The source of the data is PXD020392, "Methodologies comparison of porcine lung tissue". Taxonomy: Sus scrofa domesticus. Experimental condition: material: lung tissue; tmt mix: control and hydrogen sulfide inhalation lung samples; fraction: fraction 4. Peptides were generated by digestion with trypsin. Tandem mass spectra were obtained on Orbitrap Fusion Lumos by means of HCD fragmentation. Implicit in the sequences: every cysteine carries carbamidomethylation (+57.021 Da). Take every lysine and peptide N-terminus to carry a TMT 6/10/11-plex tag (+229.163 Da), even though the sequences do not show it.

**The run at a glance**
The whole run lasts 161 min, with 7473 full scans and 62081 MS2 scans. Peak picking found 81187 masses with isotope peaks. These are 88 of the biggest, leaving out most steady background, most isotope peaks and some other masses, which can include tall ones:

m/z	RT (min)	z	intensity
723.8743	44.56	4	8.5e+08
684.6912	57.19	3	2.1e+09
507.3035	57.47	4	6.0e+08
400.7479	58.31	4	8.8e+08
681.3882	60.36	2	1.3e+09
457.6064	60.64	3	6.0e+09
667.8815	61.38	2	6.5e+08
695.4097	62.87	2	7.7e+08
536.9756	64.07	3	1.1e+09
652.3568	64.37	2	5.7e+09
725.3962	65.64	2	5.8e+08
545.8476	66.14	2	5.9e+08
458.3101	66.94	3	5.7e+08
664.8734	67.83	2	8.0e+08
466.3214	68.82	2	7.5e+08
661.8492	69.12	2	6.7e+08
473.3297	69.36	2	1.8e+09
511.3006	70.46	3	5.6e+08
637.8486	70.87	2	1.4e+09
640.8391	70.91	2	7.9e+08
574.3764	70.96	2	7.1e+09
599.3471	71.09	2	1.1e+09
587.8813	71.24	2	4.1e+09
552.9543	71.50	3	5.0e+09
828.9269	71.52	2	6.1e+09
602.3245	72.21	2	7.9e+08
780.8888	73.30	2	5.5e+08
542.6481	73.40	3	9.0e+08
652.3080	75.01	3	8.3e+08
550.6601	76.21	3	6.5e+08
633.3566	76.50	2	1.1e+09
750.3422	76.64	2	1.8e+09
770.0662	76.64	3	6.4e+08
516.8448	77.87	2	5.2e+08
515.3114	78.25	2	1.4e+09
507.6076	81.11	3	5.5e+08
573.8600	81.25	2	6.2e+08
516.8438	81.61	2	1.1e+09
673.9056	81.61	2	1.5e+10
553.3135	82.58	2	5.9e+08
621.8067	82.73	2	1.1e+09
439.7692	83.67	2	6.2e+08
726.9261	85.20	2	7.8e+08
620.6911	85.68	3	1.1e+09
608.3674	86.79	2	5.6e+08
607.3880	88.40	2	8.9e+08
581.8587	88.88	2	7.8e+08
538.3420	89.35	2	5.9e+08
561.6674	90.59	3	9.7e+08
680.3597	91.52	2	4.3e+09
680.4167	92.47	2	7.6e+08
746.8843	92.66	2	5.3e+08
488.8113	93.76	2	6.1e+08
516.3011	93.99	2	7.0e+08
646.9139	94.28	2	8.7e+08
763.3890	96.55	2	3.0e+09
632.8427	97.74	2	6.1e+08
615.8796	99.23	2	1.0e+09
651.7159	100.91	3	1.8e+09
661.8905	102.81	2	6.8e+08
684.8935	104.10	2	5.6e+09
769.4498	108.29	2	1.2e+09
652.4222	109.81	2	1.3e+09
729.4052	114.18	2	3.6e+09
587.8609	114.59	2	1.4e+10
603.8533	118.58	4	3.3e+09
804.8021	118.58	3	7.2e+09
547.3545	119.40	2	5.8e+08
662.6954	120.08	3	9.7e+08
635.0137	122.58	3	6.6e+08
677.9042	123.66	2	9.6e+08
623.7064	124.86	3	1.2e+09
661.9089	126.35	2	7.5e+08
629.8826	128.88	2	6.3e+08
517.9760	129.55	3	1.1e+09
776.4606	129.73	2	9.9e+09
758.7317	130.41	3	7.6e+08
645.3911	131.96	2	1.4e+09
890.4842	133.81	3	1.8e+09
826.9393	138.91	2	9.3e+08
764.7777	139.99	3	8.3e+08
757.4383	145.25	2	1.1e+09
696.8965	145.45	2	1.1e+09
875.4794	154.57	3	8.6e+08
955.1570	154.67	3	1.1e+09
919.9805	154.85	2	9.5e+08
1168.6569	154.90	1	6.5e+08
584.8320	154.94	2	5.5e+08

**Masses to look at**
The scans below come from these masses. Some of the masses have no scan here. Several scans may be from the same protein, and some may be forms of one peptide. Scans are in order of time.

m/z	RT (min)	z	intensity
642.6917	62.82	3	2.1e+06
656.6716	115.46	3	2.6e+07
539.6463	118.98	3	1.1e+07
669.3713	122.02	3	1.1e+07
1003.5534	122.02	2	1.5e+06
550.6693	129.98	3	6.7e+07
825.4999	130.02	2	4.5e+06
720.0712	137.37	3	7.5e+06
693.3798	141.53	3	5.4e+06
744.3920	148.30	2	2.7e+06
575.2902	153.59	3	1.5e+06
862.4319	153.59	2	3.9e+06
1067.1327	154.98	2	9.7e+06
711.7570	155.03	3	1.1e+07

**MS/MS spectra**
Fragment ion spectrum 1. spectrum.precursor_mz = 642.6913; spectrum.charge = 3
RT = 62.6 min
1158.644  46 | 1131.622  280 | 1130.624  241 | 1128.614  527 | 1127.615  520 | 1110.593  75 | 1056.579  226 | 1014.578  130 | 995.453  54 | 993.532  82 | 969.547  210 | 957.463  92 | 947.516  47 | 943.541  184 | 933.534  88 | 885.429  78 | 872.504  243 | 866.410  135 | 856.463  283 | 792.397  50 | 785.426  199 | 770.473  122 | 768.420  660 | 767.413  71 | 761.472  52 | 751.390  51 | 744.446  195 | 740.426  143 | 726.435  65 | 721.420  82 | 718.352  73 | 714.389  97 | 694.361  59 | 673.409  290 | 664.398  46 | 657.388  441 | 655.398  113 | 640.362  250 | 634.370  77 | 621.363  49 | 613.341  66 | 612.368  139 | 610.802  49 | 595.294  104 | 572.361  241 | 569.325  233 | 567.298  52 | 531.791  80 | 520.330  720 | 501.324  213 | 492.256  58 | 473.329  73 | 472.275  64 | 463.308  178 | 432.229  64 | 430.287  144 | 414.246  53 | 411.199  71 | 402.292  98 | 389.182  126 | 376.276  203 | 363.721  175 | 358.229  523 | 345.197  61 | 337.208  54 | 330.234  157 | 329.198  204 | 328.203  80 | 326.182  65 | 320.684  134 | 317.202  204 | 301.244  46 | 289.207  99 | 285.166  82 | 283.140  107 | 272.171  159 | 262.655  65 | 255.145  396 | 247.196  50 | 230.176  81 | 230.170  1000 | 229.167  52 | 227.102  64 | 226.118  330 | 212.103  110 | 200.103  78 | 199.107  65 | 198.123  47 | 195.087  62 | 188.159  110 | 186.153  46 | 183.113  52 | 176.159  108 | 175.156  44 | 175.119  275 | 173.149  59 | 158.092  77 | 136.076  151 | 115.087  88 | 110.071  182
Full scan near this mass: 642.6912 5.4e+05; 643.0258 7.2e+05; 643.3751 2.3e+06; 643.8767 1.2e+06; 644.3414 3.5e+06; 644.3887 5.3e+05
Peptide: QPNAQPQYLHGSK (firm, 99%)
Peaks accounted for:
H immonium: 110.071
Y immonium: 136.076
tag ion: 230.170
int(PNA): 283.140
y4-NH3²⁺: 320.684
y4²⁺: 329.198
a1: 330.234
b1: 358.229
y1: 376.276
int(PQY): 389.182
int(PNAQ): 411.199
y2: 463.308
y3: 520.330
b3: 569.325
a4: 612.368
b4: 640.362
y4: 657.388
a5: 740.426
b5-NH3: 751.390
b5: 768.420
y5: 770.473
y6: 933.534
b7: 993.532
y8: 1158.644

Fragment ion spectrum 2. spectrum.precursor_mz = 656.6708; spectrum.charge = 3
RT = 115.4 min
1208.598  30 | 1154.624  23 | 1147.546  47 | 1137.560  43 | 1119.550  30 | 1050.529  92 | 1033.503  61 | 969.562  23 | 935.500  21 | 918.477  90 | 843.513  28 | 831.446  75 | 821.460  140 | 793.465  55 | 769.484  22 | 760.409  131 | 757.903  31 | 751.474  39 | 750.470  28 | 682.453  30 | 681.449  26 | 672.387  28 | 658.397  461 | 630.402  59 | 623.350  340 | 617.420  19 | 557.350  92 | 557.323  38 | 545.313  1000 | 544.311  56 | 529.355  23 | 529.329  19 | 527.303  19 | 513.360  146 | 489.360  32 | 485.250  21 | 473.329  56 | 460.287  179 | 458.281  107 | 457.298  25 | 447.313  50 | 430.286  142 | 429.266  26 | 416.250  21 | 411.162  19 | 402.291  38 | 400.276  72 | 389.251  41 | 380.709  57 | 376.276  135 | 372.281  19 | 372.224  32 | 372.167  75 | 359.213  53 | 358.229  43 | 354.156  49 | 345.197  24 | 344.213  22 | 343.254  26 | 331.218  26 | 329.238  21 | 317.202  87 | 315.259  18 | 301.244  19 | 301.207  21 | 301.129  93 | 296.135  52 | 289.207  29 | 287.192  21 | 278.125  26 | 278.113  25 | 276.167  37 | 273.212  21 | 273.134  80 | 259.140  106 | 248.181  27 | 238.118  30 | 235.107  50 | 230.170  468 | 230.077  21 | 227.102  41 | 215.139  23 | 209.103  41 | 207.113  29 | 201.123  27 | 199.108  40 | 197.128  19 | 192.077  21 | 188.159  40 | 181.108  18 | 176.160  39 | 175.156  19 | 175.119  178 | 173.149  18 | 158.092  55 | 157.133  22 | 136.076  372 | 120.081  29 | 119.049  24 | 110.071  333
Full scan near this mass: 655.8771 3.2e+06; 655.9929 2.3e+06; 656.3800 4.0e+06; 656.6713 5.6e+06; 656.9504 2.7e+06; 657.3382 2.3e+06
Peptide: SLDLYNDSAHYALTR (firm, 99%)
Peaks accounted for:
H immonium: 110.071
Y immonium: 136.076
y1-NH3: 158.092
y1: 175.119
int(AH-CO): 181.108
int(LT-H2O): 197.128
int(YA-CO): 207.113
int(AH): 209.103
int(LT): 215.139
int(ND): 230.077
tag ion: 230.170
int(YA): 235.107
y2-NH3: 259.140
int(HY-CO): 273.134
y2: 276.167
int(YN): 278.113
int(SAH-H2O): 278.125
a1: 289.207
int(SAH): 296.135
int(HY): 301.129
b1: 317.202
int(AHY): 372.167
y3-NH3: 372.224
y6²⁺: 380.709
y3: 389.251
a2: 402.291
int(DSAH): 411.162
b2: 430.286
y4: 460.287
int(HYAL): 485.250
b3-H2O: 527.303
b3: 545.313
y5: 623.350
a4: 630.402
b4: 658.397
y6: 760.409
a5: 793.465
b5: 821.460
y7: 831.446
y8: 918.477
b6: 935.500
y9: 1033.503
b7: 1050.529
b8-H2O: 1119.550
b8: 1137.560
y10: 1147.546
b9: 1208.598

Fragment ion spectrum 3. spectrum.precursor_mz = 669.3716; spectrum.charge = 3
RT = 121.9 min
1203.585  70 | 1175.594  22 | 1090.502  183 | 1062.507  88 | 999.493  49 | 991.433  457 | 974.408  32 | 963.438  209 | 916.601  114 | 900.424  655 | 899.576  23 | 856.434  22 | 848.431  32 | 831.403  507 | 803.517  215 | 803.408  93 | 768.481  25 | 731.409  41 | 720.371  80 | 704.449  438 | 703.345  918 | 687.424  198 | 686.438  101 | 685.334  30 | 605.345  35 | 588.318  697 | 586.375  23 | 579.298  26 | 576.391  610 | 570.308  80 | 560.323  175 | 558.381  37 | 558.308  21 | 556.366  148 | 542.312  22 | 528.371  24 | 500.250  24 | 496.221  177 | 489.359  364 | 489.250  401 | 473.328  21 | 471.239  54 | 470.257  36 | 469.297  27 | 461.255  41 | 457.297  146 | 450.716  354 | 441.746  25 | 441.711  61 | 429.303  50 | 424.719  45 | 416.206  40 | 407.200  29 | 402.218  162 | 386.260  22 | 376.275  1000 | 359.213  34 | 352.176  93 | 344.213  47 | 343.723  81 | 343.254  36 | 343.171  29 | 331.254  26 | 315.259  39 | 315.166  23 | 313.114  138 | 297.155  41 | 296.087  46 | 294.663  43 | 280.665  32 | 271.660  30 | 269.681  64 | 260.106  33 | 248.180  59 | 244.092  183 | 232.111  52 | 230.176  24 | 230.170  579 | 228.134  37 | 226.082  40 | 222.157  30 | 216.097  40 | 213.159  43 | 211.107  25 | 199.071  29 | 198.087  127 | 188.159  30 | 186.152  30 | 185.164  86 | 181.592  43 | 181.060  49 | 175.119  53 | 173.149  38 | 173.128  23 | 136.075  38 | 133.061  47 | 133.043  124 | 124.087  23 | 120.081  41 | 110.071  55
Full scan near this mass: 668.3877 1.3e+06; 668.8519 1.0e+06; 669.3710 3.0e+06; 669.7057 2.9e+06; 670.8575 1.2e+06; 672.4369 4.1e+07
Peptide: GDSVDQCVLVQSIK (firm, 99%)
Peaks accounted for:
C(cam) immonium: 133.043
int(VL-CO): 185.164
int(QS-H2O): 198.087
int(VL): 213.159
int(QS): 216.097
int(VQ): 228.134
tag ion: 230.170
int(CV-CO): 232.111
int(DQ): 244.092
int(CV): 260.106
int(VQS-H2O): 297.155
int(VQS): 315.166
y4-H2O²⁺: 343.723
y4-NH3²⁺: 344.213
y1: 376.275
b2: 402.218
a3: 461.255
b3-H2O: 471.239
b3: 489.250
y2: 489.359
y3-H2O: 558.381
a4: 560.323
b4-H2O: 570.308
y3: 576.391
b4: 588.318
b5-H2O: 685.334
y4-H2O: 686.438
y4-NH3: 687.424
b5: 703.345
y4: 704.449
a6: 803.408
y5: 803.517
b6: 831.403
y6-NH3: 899.576
y6: 916.601
a7: 963.438
b7-NH3: 974.408
b7: 991.433
a8: 1062.507
b8: 1090.502
a9: 1175.594
b9: 1203.585

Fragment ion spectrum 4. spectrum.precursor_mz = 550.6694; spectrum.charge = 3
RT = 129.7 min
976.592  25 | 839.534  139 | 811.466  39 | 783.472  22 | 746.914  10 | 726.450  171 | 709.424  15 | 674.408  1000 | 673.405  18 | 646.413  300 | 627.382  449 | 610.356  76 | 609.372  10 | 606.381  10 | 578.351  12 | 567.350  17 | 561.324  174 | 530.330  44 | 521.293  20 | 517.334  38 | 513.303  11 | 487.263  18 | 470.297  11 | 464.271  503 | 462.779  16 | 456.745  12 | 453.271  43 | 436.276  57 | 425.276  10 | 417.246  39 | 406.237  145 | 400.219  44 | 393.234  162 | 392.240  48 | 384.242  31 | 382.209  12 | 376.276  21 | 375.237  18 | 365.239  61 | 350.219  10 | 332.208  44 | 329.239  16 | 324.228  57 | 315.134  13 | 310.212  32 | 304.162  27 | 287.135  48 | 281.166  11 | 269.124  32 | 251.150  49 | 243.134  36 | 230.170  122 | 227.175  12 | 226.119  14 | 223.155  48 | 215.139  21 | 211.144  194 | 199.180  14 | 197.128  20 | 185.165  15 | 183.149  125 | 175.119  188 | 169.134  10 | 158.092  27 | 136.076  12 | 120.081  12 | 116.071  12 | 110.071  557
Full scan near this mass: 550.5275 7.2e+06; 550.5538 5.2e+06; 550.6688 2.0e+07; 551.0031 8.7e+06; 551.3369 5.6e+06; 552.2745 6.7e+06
Peptide: YAPLHLVPLIER (firm, 99%)
Peaks accounted for:
H immonium: 110.071
Y immonium: 136.076
y1-NH3: 158.092
int(VP-CO): 169.134
y1: 175.119
int(PL-CO): 183.149
int(VP): 197.128
int(LI-CO): 199.180
int(PL): 211.144
int(IE-CO): 215.139
int(LH-CO): 223.155
int(LI): 227.175
tag ion: 230.170
int(IE): 243.134
int(LH): 251.150
y2-NH3: 287.135
y2: 304.162
int(LVP): 310.212
int(PLI): 324.228
int(HLV): 350.219
a1: 365.239
b1: 393.234
y3-NH3: 400.219
b5²⁺: 406.237
y3: 417.246
a2: 436.276
int(PLIE): 453.271
b6²⁺: 462.779
b2: 464.271
y4-NH3: 513.303
y4: 530.330
b3: 561.324
y5-H2O: 609.372
y5-NH3: 610.356
y5: 627.382
a4: 646.413
b4: 674.408
y6-NH3: 709.424
y6: 726.450
a5: 783.472
b5: 811.466
y7: 839.534
y8: 976.592

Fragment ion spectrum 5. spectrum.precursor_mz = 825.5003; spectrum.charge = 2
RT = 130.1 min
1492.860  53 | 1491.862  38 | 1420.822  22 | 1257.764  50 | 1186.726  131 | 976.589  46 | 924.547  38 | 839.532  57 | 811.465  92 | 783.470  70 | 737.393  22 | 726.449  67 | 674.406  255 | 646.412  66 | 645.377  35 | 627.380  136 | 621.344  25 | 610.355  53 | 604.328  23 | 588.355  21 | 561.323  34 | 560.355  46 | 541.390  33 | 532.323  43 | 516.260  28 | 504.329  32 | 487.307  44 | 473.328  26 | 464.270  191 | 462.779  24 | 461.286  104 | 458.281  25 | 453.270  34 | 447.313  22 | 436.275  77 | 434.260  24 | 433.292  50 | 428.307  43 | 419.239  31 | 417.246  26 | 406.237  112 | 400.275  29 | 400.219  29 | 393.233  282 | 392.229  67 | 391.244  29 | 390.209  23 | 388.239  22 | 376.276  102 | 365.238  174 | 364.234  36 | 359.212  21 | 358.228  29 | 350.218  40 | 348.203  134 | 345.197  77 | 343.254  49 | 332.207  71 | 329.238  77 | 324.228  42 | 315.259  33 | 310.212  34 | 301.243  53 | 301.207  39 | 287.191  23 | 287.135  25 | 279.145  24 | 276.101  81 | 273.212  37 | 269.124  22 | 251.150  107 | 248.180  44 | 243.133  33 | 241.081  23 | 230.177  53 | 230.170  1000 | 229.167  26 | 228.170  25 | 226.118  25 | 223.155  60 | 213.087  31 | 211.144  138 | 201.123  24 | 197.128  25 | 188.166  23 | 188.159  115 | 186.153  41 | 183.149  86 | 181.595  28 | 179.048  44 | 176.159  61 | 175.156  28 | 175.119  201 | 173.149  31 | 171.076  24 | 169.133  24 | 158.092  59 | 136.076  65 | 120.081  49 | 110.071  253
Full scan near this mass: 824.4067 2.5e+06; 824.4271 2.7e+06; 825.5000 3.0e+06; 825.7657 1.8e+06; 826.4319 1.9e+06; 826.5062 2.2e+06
Same neutral mass as scan 4, at another charge and at about the same time. The peaks in common include scan 4's b5, b6²⁺, y1, y3, y5, y6, y7 and y8.
Peptide: YAPLHLVPLIER (firm, 99%)
Peaks accounted for:
H immonium: 110.071
Y immonium: 136.076
y1-NH3: 158.092
y1: 175.119
tag ion: 230.170
y2-NH3: 287.135
int(LVP): 310.212
int(PLI): 324.228
int(PLH): 348.203
int(HLV): 350.218
int(LHL): 364.234
a1: 365.238
b1: 393.233
y3-NH3: 400.219
y3: 417.246
int(APLH): 419.239
a2: 436.275
int(PLIE): 453.270
int(PLHL): 461.286
b6²⁺: 462.779
b2: 464.270
int(PLHLV): 560.355
b3: 561.323
y5-NH3: 610.355
y5: 627.380
a4: 646.412
b4: 674.406
y6: 726.449
a5: 783.470
b5: 811.465
y7: 839.532
b6: 924.547
y8: 976.589
y10: 1186.726
y11: 1257.764

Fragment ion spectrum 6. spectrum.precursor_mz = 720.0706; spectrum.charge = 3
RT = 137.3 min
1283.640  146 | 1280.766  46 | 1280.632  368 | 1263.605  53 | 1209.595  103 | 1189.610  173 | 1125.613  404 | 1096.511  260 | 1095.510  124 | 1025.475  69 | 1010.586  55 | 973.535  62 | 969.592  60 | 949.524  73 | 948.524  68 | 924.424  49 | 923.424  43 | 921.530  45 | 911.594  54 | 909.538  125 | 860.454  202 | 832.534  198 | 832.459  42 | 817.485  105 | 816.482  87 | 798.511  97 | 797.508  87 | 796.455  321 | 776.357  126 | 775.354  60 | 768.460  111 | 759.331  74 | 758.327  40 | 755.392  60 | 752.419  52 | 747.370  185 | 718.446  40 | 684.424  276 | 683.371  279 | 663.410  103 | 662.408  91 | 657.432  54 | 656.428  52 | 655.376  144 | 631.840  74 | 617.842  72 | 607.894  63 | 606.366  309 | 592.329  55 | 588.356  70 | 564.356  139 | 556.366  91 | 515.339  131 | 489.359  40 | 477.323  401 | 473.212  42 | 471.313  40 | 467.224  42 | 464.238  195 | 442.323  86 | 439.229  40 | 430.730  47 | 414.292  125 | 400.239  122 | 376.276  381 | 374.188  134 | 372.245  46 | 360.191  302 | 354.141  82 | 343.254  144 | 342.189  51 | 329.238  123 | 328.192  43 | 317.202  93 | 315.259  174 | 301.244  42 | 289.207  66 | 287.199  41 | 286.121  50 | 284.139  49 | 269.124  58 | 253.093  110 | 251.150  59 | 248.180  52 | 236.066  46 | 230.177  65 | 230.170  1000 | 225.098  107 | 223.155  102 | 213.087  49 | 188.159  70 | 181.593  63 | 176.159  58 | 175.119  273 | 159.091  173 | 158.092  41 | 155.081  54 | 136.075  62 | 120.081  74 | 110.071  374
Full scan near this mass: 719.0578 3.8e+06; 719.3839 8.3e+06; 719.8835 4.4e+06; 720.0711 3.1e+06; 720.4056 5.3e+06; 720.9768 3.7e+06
Peptide: SM[Oxidation]PWILTDHILETK (firm, 98%)
Peaks accounted for:
H immonium: 110.071
W immonium: 159.091
tag ion: 230.170
a1: 289.207
b1: 317.202
int(TDH): 354.141
y1: 376.276
b2-CH4SO: 400.239
b2: 464.238
int(LTDH): 467.224
y2: 477.323
y3-H2O: 588.356
y3: 606.366
b4-CH4SO: 683.371
b4: 747.370
b5-CH4SO: 796.455
a5: 832.459
y5: 832.534
b5: 860.454
b6-CH4SO: 909.538
y6: 969.592
b6: 973.535
b7-CH4SO: 1010.586
b8-CH4SO: 1125.613
b8: 1189.610

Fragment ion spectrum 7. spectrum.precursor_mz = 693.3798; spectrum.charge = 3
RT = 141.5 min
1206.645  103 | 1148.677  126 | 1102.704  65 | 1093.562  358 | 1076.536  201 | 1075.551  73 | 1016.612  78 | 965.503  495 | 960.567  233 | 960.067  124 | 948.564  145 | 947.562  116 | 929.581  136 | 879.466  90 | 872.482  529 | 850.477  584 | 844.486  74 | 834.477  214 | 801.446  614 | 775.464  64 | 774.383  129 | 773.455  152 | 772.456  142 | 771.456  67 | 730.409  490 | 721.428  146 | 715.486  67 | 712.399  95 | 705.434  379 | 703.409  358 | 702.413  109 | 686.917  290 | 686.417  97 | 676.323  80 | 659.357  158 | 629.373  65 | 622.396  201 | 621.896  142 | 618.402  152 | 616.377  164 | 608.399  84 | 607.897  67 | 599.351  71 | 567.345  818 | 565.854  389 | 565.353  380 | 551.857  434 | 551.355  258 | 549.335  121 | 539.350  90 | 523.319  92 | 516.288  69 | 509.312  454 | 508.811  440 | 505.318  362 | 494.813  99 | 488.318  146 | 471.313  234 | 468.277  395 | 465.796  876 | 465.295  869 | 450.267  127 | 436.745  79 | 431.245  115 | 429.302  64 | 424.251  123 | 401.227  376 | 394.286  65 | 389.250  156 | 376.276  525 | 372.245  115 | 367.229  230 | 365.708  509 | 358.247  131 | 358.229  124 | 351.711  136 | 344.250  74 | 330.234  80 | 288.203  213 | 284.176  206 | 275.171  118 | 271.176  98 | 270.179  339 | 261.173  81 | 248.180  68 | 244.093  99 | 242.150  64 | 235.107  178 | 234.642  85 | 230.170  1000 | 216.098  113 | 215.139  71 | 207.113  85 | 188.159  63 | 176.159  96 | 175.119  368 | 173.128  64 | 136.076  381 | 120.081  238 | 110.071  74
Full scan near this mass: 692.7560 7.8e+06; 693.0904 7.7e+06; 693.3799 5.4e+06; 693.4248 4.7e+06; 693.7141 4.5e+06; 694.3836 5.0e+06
Peptide: HTVYAALQDFSQVTLR (firm, 99%)
Peaks accounted for:
H immonium: 110.071
F immonium: 120.081
Y immonium: 136.076
y1: 175.119
int(YA-CO): 207.113
int(TL): 215.139
int(SQ): 216.098
tag ion: 230.170
b2²⁺: 234.642
int(YA): 235.107
int(LQ): 242.150
int(QD): 244.093
y2-NH3: 271.176
b3-H2O²⁺: 275.171
b3²⁺: 284.176
y2: 288.203
b4²⁺: 365.708
b1: 367.229
y3: 389.250
b5²⁺: 401.227
b6²⁺: 436.745
b2-H2O: 450.267
b2: 468.277
y4: 488.318
a3: 539.350
b3-H2O: 549.335
b3: 567.345
y5-NH3: 599.351
y5: 616.377
a4: 702.413
y6: 703.409
b4-H2O: 712.399
b4: 730.409
a5: 773.455
b5: 801.446
a6: 844.486
y7: 850.477
b6: 872.482
y8: 965.503
y9-H2O: 1075.551
y9-NH3: 1076.536
y9: 1093.562
y10: 1206.645
Probably mixed in: QKVDSLLESLEK (3+, m/z 692.76): y1 376.276, y2 505.318, y3 618.402, y4 705.434, b2 715.486, y5 834.477, b4 929.581, y6 947.562, b5 1016.612

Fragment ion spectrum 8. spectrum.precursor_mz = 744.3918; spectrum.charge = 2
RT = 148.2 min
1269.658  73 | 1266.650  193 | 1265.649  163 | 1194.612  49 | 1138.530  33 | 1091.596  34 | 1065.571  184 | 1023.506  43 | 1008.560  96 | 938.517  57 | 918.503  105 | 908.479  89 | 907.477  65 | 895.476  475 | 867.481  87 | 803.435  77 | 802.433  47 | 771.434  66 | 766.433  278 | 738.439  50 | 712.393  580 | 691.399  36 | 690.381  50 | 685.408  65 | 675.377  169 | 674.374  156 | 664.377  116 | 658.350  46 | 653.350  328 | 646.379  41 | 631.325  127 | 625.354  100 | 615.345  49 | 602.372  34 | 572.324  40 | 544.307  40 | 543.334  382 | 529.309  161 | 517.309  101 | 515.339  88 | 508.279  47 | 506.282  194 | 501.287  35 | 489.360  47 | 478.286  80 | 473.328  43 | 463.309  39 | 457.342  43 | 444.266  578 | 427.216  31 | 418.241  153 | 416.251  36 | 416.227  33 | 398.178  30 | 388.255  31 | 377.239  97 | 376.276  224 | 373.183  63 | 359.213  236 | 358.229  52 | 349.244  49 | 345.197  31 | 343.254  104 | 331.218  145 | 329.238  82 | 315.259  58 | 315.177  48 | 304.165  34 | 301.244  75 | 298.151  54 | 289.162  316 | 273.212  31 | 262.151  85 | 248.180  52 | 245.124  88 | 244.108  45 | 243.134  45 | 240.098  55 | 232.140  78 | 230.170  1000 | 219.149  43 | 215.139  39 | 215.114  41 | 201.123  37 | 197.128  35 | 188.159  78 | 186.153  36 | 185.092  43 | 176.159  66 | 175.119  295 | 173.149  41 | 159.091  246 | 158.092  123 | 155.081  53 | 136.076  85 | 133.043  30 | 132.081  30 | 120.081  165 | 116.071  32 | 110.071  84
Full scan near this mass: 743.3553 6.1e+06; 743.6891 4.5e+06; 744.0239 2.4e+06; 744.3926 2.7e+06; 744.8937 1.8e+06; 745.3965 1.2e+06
Peptide: EFFLELTM[Oxidation]GR (firm, 99%)
Peaks accounted for:
F immonium: 120.081
y1-NH3: 158.092
y1: 175.119
y2-NH3: 215.114
tag ion: 230.170
y2: 232.140
y3-CH4SO: 315.177
a1: 331.218
b1: 359.213
y4-CH4SO: 416.227
a2: 478.286
b2: 506.282
y5-CH4SO: 529.309
a3: 625.354
b3: 653.350
y6-CH4SO: 658.350
prec-CH4SO²⁺: 712.393
a4: 738.439
b4: 766.433
y7-CH4SO: 771.434
a5: 867.481
b5: 895.476
y8-CH4SO: 918.503
b6: 1008.560
y9-CH4SO: 1065.571
b7-H2O: 1091.596
Probably mixed in: VDVMQQCDDGWFVGVSR (3+, m/z 743.02): y2 262.151, y4 418.241, b2 444.266, y5 517.309, b3 543.334, y6 664.377, b4 674.374, b5 802.433, y8 907.477

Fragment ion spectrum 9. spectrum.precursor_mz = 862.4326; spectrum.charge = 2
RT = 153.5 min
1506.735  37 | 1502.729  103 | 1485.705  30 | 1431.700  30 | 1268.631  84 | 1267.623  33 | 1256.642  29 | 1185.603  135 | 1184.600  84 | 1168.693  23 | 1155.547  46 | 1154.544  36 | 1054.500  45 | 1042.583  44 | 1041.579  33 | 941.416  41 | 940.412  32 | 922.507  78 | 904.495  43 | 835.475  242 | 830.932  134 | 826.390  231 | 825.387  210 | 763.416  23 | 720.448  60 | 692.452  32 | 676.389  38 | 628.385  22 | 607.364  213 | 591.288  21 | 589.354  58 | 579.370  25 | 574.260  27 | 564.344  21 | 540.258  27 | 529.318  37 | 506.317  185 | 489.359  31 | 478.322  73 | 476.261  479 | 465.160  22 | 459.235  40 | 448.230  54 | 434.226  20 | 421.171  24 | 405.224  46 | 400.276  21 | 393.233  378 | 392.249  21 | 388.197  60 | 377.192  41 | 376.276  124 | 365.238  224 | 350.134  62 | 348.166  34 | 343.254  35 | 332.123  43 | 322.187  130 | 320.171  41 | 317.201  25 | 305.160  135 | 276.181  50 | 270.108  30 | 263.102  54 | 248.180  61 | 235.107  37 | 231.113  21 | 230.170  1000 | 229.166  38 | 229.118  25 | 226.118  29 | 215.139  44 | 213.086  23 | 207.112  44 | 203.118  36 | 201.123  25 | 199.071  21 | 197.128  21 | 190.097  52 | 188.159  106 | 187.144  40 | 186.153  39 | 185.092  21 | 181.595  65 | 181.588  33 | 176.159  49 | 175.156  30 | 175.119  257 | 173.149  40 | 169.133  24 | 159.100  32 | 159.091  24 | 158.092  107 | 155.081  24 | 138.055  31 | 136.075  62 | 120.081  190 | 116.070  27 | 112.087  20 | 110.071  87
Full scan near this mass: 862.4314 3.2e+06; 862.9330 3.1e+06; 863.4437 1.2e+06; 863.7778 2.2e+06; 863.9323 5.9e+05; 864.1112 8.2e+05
Peptide: YLTLDSFDAM[Oxidation]FR (firm, 99%)
Peaks accounted for:
R-NH3 immonium: 112.087
F immonium: 120.081
Y immonium: 136.075
y1-NH3: 158.092
y1: 175.119
tag ion: 230.170
y2-NH3: 305.160
y2: 322.187
int(DSF-H2O): 332.123
int(DSF): 350.134
a1: 365.238
b1: 393.233
y3-CH4SO: 405.224
int(SFDA): 421.171
int(DSFD): 465.160
y4-CH4SO: 476.261
a2: 478.322
b2: 506.317
y4: 540.258
a3: 579.370
b3-H2O: 589.354
y5-CH4SO: 591.288
b3: 607.364
a4: 692.452
b4: 720.448
y7-CH4SO: 825.387
b5: 835.475
b6-H2O: 904.495
b6: 922.507
y8-CH4SO: 940.412
y10-CH4SO: 1154.544
y10-CH4SO 13C: 1155.547
b8: 1184.600
y11-CH4SO: 1267.623

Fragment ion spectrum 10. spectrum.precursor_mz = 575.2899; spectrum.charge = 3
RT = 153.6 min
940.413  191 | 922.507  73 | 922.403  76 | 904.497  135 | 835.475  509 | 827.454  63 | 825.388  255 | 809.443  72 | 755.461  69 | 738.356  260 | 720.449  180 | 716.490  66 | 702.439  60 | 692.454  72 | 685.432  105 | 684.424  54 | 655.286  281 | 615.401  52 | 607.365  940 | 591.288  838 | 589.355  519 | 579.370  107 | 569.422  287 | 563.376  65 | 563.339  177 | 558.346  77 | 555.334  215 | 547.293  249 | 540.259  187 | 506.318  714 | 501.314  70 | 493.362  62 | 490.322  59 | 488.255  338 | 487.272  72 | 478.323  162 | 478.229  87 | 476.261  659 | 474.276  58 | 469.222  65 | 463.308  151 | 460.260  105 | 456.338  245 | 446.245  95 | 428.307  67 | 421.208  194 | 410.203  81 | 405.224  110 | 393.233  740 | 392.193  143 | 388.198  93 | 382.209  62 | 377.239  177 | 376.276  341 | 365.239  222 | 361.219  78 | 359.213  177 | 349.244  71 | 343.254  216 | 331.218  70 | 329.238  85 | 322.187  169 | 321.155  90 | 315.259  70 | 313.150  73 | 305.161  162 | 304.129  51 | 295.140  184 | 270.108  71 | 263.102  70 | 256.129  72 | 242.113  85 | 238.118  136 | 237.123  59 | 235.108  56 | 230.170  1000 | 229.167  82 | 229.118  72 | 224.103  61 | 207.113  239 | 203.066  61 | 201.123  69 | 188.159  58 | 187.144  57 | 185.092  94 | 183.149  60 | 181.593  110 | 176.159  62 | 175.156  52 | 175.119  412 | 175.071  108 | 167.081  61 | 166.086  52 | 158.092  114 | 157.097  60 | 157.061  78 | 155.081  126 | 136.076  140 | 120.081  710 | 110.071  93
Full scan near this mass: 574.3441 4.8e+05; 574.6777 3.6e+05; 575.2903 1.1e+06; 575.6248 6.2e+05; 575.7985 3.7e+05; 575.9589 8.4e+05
The same neutral mass as scan 9, at another charge and at about the same time. Recurring here: that scan's b2, b3, b4, b5, b6, y1, y2 and y4.
Peptide: YLTLDSFDAM[Oxidation]FR (firm, 99%)
Peaks accounted for:
F immonium: 120.081
Y immonium: 136.076
y1-NH3: 158.092
y1: 175.119
tag ion: 230.170
y2-NH3: 305.161
y2: 322.187
a1: 365.239
b1: 393.233
y3-CH4SO: 405.224
y3: 469.222
y4-CH4SO: 476.261
a2: 478.323
b2: 506.318
y4: 540.259
a3: 579.370
b3-H2O: 589.355
y5-CH4SO: 591.288
b3: 607.365
y5: 655.286
a4: 692.454
b4-H2O: 702.439
b4: 720.449
y6-CH4SO: 738.356
y7-CH4SO: 825.388
b5: 835.475
b6-H2O: 904.497
b6: 922.507
y8-CH4SO: 940.413

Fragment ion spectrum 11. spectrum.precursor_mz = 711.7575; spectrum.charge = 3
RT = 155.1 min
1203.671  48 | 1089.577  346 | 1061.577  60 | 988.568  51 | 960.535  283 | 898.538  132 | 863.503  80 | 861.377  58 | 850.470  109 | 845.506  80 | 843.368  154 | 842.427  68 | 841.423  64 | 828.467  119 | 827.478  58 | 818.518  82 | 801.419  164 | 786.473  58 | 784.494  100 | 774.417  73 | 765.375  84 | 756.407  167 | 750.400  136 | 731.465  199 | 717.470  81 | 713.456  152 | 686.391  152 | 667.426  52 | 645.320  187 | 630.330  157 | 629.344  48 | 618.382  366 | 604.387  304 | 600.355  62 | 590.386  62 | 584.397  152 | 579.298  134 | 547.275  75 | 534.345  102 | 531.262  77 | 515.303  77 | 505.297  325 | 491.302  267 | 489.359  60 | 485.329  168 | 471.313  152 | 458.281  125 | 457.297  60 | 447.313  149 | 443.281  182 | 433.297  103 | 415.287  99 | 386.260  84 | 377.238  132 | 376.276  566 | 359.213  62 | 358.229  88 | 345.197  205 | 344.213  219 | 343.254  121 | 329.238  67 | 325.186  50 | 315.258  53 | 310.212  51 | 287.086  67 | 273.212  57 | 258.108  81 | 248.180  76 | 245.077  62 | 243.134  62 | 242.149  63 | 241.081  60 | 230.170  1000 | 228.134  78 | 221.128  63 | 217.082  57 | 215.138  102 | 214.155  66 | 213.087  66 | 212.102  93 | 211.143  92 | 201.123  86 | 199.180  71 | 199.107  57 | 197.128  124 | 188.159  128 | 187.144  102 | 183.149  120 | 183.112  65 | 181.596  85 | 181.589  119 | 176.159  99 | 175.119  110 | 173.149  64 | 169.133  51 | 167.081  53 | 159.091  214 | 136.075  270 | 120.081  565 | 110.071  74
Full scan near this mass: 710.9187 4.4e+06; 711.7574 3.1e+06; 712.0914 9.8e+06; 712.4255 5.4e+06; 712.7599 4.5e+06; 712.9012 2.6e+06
Peptide: FQILNDEIITILDK (firm, 99%)
Peaks accounted for:
F immonium: 120.081
tag ion: 230.170
y1: 376.276
b1: 377.238
y6-H2O²⁺: 457.297
y2: 491.302
b2: 505.297
a3: 590.386
y3: 604.387
b3: 618.382
b4-H2O: 713.456
y4: 717.470
b4: 731.465
y5: 818.518
b5: 845.506
b6: 960.535
a7: 1061.577
b7: 1089.577
Probably mixed in: DLLDDLKSELTGK (3+, m/z 712.09): y2 433.297, b2 458.281, y3 534.345, b4 686.391, b5 801.419, y6 863.503

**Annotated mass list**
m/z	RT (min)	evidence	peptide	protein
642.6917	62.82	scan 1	QPNAQPQYLHGSK	Cytoplasmic FMR1-interacting protein (A0A8D0ZJX7)
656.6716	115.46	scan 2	SLDLYNDSAHYALTR	Cytoplasmic FMR1-interacting protein (A0A8D0ZJX7)
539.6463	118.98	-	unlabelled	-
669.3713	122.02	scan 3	GDSVDQCVLVQSIK	a variant or close relative of COL6A3
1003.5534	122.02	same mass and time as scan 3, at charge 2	GDSVDQCVLVQSIK	a variant or close relative of COL6A3
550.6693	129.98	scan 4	YAPLHLVPLIER	Cytoplasmic FMR1-interacting protein (A0A8D0ZJX7)
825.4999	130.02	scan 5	YAPLHLVPLIER	Cytoplasmic FMR1-interacting protein (A0A8D0ZJX7)
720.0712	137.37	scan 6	SM[Oxidation]PWILTDHILETK	Cytoplasmic FMR1-interacting protein (A0A8D0ZJX7)
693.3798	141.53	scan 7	HTVYAALQDFSQVTLR	Cytoplasmic FMR1-interacting protein (A0A8D0ZJX7)
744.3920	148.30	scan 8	EFFLELTM[Oxidation]GR	Cytoplasmic FMR1-interacting protein (A0A8D0ZJX7)
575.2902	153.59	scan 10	YLTLDSFDAM[Oxidation]FR	Cytoplasmic FMR1-interacting protein (A0A8D0ZJX7)
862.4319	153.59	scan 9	YLTLDSFDAM[Oxidation]FR	Cytoplasmic FMR1-interacting protein (A0A8D0ZJX7)
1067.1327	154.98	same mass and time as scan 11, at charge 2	FQILNDEIITILDK	Cytoplasmic FMR1-interacting protein (A0A8D0ZJX7)
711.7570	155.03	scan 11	FQILNDEIITILDK	Cytoplasmic FMR1-interacting protein (A0A8D0ZJX7)

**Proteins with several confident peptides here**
- Scans 1, 2, 4, 5, 6, 7, 8, 9, 10 and 11: 8 peptides of Cytoplasmic FMR1-interacting protein (A0A8D0ZJX7). These scans cover residues 483-498, 630-639, 648-661, 672-686, 820-831, 885-897, 1059-1070 and 1216-1229 of its 1258 residues.